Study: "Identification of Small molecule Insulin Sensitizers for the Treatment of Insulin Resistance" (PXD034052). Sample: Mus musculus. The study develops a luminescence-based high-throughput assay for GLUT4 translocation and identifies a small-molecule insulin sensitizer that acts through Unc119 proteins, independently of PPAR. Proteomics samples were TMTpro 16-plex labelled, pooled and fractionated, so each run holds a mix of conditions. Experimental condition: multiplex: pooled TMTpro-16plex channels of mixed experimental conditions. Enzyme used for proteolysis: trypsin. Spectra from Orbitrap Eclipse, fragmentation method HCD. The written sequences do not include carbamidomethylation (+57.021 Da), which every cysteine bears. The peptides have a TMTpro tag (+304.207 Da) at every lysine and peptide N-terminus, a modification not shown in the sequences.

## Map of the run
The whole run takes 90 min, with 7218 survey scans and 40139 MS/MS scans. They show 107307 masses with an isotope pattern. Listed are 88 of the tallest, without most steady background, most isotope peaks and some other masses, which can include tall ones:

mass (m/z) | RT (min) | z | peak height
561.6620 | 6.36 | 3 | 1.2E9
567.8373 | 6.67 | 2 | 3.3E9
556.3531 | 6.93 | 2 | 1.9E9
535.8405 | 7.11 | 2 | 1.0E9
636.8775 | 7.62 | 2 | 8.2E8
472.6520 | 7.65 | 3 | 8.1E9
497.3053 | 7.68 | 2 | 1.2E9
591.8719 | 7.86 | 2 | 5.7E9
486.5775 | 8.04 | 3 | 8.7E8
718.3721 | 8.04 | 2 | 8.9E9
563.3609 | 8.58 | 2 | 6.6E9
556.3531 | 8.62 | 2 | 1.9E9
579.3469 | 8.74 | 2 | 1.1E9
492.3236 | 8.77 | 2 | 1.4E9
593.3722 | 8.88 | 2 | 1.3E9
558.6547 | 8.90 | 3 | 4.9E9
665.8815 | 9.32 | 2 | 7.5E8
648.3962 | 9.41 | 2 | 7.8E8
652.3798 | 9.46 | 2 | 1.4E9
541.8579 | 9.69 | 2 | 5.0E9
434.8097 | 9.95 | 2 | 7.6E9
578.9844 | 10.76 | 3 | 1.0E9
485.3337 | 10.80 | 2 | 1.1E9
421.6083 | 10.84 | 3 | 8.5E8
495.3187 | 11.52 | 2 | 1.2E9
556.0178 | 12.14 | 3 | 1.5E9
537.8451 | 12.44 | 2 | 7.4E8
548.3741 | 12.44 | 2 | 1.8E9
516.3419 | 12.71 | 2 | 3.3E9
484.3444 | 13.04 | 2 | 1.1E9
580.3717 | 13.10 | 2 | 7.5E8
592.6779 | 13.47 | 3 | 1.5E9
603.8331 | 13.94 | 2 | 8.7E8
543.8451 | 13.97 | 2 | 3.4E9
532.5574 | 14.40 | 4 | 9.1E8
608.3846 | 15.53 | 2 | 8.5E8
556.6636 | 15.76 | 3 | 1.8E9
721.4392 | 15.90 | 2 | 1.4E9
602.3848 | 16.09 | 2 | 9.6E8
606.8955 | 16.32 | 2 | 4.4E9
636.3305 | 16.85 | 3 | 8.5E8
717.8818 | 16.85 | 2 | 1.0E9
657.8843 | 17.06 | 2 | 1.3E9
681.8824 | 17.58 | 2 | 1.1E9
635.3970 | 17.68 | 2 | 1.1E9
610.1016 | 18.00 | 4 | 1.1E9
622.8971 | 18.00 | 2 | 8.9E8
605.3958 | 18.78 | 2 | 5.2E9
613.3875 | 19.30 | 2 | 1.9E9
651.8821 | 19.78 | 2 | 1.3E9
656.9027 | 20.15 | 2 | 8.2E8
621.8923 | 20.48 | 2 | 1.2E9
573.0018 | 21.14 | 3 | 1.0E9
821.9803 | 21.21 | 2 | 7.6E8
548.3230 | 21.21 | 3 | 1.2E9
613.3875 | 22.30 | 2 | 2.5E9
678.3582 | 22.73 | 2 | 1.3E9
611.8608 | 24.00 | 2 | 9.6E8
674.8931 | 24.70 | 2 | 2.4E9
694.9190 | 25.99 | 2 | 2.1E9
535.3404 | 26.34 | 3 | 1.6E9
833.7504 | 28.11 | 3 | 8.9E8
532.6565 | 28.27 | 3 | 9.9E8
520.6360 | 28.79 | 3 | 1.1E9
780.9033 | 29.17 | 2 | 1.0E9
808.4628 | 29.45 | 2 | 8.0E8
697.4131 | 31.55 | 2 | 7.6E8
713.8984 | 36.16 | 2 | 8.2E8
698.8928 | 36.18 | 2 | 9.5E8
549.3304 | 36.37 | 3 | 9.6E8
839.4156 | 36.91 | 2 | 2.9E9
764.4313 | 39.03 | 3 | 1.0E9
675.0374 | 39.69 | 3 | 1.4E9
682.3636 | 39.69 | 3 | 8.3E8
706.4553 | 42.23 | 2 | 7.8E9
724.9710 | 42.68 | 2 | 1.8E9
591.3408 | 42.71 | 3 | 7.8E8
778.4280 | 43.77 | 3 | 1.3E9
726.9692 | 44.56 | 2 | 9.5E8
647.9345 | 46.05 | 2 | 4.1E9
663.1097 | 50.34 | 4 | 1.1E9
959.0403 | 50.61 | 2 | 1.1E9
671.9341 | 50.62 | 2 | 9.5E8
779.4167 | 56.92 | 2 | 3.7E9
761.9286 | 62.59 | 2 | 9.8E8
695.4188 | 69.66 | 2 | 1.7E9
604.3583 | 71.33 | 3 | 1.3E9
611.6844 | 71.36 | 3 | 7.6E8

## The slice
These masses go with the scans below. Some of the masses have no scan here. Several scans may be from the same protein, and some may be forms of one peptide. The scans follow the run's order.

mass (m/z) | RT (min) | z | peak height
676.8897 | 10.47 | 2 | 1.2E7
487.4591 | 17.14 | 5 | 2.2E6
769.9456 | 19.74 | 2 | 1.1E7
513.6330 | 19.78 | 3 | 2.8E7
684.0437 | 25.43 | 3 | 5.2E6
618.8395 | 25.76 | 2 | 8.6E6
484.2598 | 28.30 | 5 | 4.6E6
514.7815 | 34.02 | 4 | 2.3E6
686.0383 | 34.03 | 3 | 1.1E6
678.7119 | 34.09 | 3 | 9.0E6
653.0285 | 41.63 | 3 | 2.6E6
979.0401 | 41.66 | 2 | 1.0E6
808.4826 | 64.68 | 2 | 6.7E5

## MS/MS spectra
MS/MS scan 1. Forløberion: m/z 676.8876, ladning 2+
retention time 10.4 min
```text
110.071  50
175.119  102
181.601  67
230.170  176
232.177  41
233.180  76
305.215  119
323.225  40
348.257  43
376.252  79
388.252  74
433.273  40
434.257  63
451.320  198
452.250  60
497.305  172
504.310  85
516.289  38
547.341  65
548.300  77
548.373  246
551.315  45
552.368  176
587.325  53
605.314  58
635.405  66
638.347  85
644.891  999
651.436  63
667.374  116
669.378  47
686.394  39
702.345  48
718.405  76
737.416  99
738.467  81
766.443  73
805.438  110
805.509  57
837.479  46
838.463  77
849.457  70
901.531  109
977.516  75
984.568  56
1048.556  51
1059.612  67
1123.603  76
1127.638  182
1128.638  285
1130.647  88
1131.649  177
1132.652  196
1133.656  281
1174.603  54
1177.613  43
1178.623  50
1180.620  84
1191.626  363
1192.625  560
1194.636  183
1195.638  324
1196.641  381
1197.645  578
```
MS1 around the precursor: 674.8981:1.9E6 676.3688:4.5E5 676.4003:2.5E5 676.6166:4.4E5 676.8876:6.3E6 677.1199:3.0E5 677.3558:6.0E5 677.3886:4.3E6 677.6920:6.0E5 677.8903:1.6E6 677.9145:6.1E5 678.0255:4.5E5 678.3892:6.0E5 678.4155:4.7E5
Best hit: AQYVAGNGLR - 90%
From: Anaphase-promoting complex subunit 4 (Anapc4, Q91W96)
Interpreted peaks:
175.119  y1
516.289  y5
587.325  y6
686.394  y7
849.457  y8
977.516  y9
376.252  b1
504.310  b2
667.374  b3
766.443  b4
837.479  b5
348.257  a1
305.215  whole tag

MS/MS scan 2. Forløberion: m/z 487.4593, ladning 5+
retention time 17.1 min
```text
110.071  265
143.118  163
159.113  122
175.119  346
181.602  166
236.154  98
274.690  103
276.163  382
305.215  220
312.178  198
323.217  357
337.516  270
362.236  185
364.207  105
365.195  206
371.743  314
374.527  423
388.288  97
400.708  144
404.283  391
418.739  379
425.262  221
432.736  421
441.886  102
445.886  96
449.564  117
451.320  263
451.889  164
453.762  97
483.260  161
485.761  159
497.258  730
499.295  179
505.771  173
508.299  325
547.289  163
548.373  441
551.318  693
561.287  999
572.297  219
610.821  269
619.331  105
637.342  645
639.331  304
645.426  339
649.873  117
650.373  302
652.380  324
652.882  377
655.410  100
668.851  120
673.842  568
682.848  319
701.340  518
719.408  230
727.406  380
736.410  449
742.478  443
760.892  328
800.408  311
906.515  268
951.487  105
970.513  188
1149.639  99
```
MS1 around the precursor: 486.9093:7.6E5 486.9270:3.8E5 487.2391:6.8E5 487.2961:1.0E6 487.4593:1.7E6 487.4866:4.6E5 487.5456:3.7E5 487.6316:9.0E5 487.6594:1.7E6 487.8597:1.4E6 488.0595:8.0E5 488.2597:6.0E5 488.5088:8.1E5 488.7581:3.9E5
Best hit: GHLDHEQVGSVGLVEM(+15.99)LHR - 99%
From: WD repeat domain phosphoinositide-interacting protein 4 (Wdr45, Q91VM3)
Interpreted peaks:
175.119  y1
312.178  y2
425.262  y3
572.297  y4
701.340  y5
800.408  y6
400.708  y6++
970.513  y8
485.761  y8++
362.236  b1
499.295  b2
727.406  b4
364.207  b4++
432.736  b5++
497.258  b6++
561.287  b7++
374.527  b7+++
610.821  b8++
639.331  b9++
682.848  b10++
760.892  b12++
508.299  y4-CH4SO
637.342  y5-CH4SO
736.410  y6-CH4SO
906.515  y8-CH4SO
453.762  y8-CH4SO++
1149.639  y11-CH4SO
673.842  b10-H2O++
110.071  immonium H
305.215  whole tag

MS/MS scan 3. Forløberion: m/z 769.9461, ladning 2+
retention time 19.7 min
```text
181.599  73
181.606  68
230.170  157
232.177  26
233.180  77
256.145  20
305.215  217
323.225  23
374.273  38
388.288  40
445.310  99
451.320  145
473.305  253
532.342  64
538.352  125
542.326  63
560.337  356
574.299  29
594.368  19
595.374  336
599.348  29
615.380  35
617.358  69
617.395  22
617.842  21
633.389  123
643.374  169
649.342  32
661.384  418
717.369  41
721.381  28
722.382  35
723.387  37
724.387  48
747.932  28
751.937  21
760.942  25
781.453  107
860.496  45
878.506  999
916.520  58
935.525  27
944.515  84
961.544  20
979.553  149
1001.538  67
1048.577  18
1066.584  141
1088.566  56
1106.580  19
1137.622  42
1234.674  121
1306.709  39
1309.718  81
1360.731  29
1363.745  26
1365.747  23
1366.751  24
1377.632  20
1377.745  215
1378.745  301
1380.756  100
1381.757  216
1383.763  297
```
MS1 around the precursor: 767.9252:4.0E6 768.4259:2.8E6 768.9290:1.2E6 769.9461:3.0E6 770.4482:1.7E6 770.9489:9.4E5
Best hit: PASTPWGSK - 99%
From: Actin-related protein 2/3 complex subunit 1A (Arpc1a, Q9R0Q6)
Interpreted peaks:
451.320  y1
538.352  y2
595.374  y3
781.453  y4
878.506  y5
979.553  y6
1066.584  y7
1137.622  y8
473.305  b2
560.337  b3
661.384  b4
944.515  b6
1001.538  b7
1088.566  b8
860.496  y5-H2O
961.544  y6-H2O
1048.577  y7-H2O
542.326  b3-H2O
643.374  b4-H2O
374.273  a1
445.310  a2
532.342  a3
633.389  a4
916.520  a6
760.942  parent-H2O++
305.215  whole tag

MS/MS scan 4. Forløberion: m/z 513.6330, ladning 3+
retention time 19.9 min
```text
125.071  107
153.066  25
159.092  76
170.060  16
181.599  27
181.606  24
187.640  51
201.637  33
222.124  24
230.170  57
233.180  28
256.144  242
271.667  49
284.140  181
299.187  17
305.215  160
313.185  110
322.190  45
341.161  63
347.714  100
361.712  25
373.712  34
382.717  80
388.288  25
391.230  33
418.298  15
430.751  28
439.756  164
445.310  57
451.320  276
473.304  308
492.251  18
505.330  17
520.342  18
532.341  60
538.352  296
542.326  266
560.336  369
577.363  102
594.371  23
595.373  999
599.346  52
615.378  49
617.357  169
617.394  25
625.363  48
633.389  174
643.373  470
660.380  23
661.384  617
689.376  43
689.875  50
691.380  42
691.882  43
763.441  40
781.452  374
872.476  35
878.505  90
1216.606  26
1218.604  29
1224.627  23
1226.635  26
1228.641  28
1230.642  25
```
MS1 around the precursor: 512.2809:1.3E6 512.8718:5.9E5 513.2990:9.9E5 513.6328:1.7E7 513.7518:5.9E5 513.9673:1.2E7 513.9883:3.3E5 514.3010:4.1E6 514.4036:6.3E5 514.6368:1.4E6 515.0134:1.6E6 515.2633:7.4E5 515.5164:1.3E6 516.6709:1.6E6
The same neutral mass as scan 3, in a different charge state and at about the same time. The peaks in common include that scan's b2, b3, b4, y1, y2, y3, y4 and y5.
Best hit: PASTPWGSK - 99%
From: Actin-related protein 2/3 complex subunit 1A (Arpc1a, Q9R0Q6)
Interpreted peaks:
451.320  y1
538.352  y2
595.373  y3
781.452  y4
391.230  y4++
878.505  y5
439.756  y5++
473.304  b2
560.336  b3
661.384  b4
520.342  y2-H2O
577.363  y3-H2O
763.441  y4-H2O
382.717  y4-NH3++
430.751  y5-H2O++
542.326  b3-H2O
643.373  b4-H2O
445.310  a2
532.341  a3
633.389  a4
256.144  int(PW-CO)
284.140  int(PW)
341.161  int(PWG)
159.092  immonium W
305.215  whole tag

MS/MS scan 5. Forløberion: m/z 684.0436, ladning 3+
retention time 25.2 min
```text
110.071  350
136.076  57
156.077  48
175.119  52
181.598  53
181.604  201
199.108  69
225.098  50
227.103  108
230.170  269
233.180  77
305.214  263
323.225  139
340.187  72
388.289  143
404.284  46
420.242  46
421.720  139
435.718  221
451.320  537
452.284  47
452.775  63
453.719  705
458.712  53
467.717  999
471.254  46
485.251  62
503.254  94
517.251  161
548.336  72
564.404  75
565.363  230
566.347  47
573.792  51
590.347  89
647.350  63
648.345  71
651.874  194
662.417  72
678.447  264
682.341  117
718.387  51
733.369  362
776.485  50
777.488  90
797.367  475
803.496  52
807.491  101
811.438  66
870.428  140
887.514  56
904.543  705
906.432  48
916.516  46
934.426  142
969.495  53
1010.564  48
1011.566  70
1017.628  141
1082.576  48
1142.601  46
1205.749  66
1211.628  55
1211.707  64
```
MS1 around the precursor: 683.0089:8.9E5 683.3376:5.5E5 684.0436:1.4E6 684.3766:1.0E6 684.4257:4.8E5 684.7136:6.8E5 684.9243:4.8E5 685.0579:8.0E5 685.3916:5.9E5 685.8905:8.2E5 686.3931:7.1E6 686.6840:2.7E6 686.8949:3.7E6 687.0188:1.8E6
Best hit: M(+15.99)TEDHVLPELNK - 99%
From: Anaphase-promoting complex subunit 4 (Anapc4, Q91W96)
Interpreted peaks:
451.320  y1
565.363  y2
678.447  y3
807.491  y4
904.543  y5
452.775  y5++
1017.628  y6
682.341  b3
797.367  b4
934.426  b5
467.717  b5++
517.251  b6++
573.792  b7++
548.336  y2-NH3
887.514  y5-NH3
733.369  b4-CH4SO
870.428  b5-CH4SO
458.712  b5-H2O++
969.495  b6-CH4SO
1082.576  b7-CH4SO
906.432  a5
199.108  int(PE-CO)
227.103  int(PE)
340.187  int(LPE)
110.071  immonium H
305.214  whole tag

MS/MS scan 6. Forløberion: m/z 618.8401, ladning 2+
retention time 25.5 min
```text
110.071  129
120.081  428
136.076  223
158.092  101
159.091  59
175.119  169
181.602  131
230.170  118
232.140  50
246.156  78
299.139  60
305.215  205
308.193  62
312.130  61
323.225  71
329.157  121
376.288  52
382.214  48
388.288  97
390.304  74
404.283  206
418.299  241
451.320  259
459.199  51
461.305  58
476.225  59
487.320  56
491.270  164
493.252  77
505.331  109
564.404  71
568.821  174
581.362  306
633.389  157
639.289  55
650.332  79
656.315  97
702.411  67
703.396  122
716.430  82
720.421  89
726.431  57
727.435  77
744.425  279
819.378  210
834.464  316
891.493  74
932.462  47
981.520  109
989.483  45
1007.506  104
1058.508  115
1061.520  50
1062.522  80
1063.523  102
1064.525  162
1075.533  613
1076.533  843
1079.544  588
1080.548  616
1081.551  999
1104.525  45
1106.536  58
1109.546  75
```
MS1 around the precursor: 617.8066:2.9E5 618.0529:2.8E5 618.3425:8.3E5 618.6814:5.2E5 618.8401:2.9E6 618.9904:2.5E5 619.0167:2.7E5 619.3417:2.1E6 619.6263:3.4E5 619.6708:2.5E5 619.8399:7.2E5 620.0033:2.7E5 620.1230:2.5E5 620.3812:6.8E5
Best hit: LYYFNGR - 99%
From: Glutathione S-transferase A4 (Gsta4, P24472)
Interpreted peaks:
175.119  y1
232.140  y2
493.252  y4
656.315  y5
819.378  y6
418.299  b1
581.362  b2
744.425  b3
891.493  b4
158.092  y1-NH3
329.157  y3-NH3
476.225  y4-NH3
639.289  y5-NH3
390.304  a1
716.430  a3
120.081  immonium F
136.076  immonium Y
305.215  whole tag

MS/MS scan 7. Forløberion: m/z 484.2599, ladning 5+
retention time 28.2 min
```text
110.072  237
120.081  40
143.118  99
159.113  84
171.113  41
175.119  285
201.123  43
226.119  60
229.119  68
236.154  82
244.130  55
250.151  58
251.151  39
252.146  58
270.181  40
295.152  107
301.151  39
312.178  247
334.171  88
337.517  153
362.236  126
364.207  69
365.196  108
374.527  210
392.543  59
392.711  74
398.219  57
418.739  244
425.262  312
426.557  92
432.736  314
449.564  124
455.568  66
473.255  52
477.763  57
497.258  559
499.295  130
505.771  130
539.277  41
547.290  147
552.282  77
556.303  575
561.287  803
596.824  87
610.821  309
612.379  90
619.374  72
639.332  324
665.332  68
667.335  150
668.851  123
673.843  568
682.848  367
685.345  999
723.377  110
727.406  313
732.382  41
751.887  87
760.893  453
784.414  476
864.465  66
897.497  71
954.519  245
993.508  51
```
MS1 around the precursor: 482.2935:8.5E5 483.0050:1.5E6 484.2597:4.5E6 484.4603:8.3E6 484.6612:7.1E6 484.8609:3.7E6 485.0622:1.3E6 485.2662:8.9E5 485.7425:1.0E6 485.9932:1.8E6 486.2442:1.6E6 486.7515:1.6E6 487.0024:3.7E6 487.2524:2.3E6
Relative to scan 2, this peptide measures about 16.00 Da lighter. Shared peaks include scan 2's b7+++, b8++, b9++, b10++, b12++, y1, y2 and y3. Shifted by that mass, divided by the ion's charge: that scan's y4 to 556.303, y5 to 685.345, y6 to 784.414, y6++ to 392.711, y8 to 954.519.
Best hit: GHLDHEQVGSVGLVEMLHR - 99%
From: WD repeat domain phosphoinositide-interacting protein 4 (Wdr45, Q91VM3)
Interpreted peaks:
175.119  y1
312.178  y2
425.262  y3
556.303  y4
685.345  y5
229.119  y5+++
784.414  y6
392.711  y6++
897.497  y7
954.519  y8
477.763  y8++
362.236  b1
499.295  b2
250.151  b2++
612.379  b3
727.406  b4
364.207  b4++
864.465  b5
432.736  b5++
993.508  b6
497.258  b6++
561.287  b7++
374.527  b7+++
610.821  b8++
639.332  b9++
426.557  b9+++
682.848  b10++
455.568  b10+++
732.382  b11++
760.893  b12++
295.152  y2-NH3
539.277  y4-NH3
667.335  y5-H2O
334.171  y5-H2O++
552.282  b7-H2O++
673.843  b10-H2O++
723.377  b11-H2O++
751.887  b12-H2O++
143.118  int(GL-CO)
171.113  int(GL)
226.119  int(VGS-H2O)
244.130  int(VGS)
251.151  int(HL)
270.181  int(VGL)
301.151  int(GSVG)
110.072  immonium H

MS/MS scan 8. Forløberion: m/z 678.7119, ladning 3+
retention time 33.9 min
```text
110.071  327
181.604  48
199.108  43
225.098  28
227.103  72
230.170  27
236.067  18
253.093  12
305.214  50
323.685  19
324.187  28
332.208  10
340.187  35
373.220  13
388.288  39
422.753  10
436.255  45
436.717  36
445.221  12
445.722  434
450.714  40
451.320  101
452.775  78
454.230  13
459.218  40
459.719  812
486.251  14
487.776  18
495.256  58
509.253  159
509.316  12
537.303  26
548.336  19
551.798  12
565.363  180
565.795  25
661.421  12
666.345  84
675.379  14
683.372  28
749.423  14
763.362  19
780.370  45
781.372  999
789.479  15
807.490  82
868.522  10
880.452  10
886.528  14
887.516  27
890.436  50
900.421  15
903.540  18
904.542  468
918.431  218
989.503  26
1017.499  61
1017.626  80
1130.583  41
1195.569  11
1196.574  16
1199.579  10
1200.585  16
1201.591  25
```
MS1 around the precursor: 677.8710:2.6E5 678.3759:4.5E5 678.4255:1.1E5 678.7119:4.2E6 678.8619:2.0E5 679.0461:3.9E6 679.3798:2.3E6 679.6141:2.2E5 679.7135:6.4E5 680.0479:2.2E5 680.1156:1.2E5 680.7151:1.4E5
Relative to scan 5, the neutral mass is about 16.00 Da lighter. The peaks in common include that scan's y1, y2, y4, y5, y5++ and y6. Moved by the same mass, divided by the ion's charge: scan 5's b3 to 666.345, b4 to 781.372, b5 to 918.431, b5++ to 459.719, b6++ to 509.253.
Best hit: MTEDHVLPELNK - 99%
From: Anaphase-promoting complex subunit 4 (Anapc4, Q91W96)
Interpreted peaks:
451.320  y1
565.363  y2
807.490  y4
904.542  y5
452.775  y5++
1017.626  y6
509.316  y6++
436.255  b1
537.303  b2
666.345  b3
781.372  b4
918.431  b5
459.719  b5++
1017.499  b6
509.253  b6++
1130.583  b7
565.795  b7++
548.336  y2-NH3
661.421  y3-NH3
789.479  y4-H2O
886.528  y5-H2O
887.516  y5-NH3
763.362  b4-H2O
900.421  b5-H2O
450.714  b5-H2O++
890.436  a5
989.503  a6
199.108  int(PE-CO)
225.098  int(DH-CO)
227.103  int(PE)
253.093  int(DH)
340.187  int(LPE)
454.230  int(PELN)
110.071  immonium H
305.214  whole tag

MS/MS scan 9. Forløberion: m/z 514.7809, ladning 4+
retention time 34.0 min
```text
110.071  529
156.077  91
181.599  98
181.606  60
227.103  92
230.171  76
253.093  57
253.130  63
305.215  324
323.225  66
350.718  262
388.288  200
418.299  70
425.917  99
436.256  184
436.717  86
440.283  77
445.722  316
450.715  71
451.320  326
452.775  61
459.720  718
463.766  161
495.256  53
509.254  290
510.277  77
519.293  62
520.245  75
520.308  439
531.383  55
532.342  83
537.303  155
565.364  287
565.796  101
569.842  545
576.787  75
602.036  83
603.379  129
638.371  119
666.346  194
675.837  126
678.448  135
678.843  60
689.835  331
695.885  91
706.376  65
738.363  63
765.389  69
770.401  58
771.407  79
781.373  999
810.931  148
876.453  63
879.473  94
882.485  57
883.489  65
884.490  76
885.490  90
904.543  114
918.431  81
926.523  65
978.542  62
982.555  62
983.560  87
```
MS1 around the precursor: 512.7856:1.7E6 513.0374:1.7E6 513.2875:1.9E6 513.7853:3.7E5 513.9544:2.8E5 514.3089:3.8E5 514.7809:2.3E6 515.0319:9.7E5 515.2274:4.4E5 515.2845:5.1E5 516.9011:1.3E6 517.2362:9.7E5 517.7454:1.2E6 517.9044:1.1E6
Relative to scan 8, the neutral mass is about 21.98 Da heavier. Shared peaks include scan 8's b3, b4, b5, b5++, b6++, b7++, y1 and y2. Shifted by that mass, divided by the ion's charge: scan 8's y5 to 926.523, y5++ to 463.766, y6++ to 520.308.
Best hit: MTEDHVLPELNK, carrying a sodium ion in place of a proton (+21.982 Da) at an undetermined site - 90%
From: Anaphase-promoting complex subunit 4 (Anapc4, Q91W96)
Interpreted peaks:
451.320  y1
565.364  y2
678.448  y3
926.523  y5
463.766  y5++
520.308  y6++
569.842  y7++
638.371  y8++
425.917  y8+++
695.885  y9++
810.931  y11++
436.256  b1
537.303  b2
666.346  b3
781.373  b4
918.431  b5
459.720  b5++
509.254  b6++
565.796  b7++
689.835  b9++
519.293  b2-H2O
450.715  b5-H2O++
510.277  parent-H2O++++
253.093  int(DH)
110.071  immonium H
305.215  whole tag

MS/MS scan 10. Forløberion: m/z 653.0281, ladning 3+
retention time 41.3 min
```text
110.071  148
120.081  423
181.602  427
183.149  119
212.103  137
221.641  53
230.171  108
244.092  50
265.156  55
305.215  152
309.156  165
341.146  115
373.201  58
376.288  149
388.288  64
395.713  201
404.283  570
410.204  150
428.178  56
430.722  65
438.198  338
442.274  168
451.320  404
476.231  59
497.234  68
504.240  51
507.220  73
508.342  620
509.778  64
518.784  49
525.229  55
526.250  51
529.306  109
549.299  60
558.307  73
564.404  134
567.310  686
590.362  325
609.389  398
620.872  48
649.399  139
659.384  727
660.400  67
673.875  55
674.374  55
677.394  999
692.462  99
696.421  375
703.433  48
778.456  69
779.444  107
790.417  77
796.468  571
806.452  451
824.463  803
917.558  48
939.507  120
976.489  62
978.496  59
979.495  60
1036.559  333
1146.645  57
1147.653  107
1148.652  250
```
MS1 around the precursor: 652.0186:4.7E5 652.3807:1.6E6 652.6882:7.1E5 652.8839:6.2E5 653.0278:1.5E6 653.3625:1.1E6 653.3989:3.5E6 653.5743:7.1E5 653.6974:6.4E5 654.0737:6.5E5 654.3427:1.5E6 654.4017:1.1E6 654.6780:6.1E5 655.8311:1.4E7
Best hit: VWSFPPNESTGK - 99%
From: Anaphase-promoting complex subunit 4 (Anapc4, Q91W96)
Interpreted peaks:
451.320  y1
508.342  y2
609.389  y3
696.421  y4
939.507  y6
1036.559  y7
518.784  y7++
567.310  y8++
404.283  b1
590.362  b2
677.394  b3
824.463  b4
509.778  y7-H2O++
558.307  y8-H2O++
659.384  b3-H2O
806.452  b4-H2O
376.288  a1
649.399  a3
796.468  a4
212.103  int(PN)
244.092  int(NE)
309.156  int(PPN)
341.146  int(PNE)
428.178  int(PNES)
438.198  int(PPNE)
525.229  int(PPNES)
120.081  immonium F
305.215  whole tag

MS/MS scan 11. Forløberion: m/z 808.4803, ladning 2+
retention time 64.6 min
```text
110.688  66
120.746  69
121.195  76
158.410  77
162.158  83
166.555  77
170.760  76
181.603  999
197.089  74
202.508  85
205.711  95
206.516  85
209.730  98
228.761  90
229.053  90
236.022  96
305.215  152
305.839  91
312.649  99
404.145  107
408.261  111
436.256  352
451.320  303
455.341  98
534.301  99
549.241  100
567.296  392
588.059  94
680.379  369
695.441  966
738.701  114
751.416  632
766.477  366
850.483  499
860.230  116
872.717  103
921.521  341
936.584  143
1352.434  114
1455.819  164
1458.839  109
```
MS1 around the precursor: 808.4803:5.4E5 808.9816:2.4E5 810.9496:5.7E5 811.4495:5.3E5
Best hit: MMIAVAPFK - 99%
From: Glutathione S-transferase A4 (Gsta4, P24472)
Interpreted peaks:
451.320  y1
695.441  y3
766.477  y4
936.584  y6
436.256  b1
567.296  b2
680.379  b3
751.416  b4
850.483  b5
921.521  b6
408.261  a1
305.215  whole tag

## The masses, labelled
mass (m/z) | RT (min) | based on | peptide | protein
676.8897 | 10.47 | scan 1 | AQYVAGNGLR | Anapc4
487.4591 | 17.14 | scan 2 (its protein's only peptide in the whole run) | GHLDHEQVGSVGLVEM(+15.99)LHR | Wdr45 (rests on one peptide)
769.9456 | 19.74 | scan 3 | PASTPWGSK | Arpc1a
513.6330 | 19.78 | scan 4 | PASTPWGSK | Arpc1a
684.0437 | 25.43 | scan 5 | M(+15.99)TEDHVLPELNK | Anapc4
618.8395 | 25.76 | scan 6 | LYYFNGR | Gsta4
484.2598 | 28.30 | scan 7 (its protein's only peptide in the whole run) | GHLDHEQVGSVGLVEMLHR | Wdr45 (rests on one peptide)
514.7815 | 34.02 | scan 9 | MTEDHVLPELNK + a sodium ion in place of a proton (+21.982 Da) (site open) | Anapc4
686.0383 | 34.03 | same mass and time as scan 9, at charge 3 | MTEDHVLPELNK, carrying a sodium ion in place of a proton (+21.982 Da) at an undetermined site | Anapc4
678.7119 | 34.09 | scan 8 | MTEDHVLPELNK | Anapc4
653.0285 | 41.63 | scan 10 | VWSFPPNESTGK | Anapc4
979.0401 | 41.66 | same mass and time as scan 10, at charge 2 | VWSFPPNESTGK | Anapc4
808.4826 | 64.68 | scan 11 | MMIAVAPFK | Gsta4

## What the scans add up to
- Scans 1, 5, 8, 9 and 10: 3 peptides of Anaphase-promoting complex subunit 4 (Anapc4, Q91W96). These scans cover residues 55-66, 428-439 and 719-728 of its 807 residues.
- Scans 6 and 11: 2 peptides of Glutathione S-transferase A4 (Gsta4, P24472). These scans cover residues 7-13 and 104-112 of its 222 residues.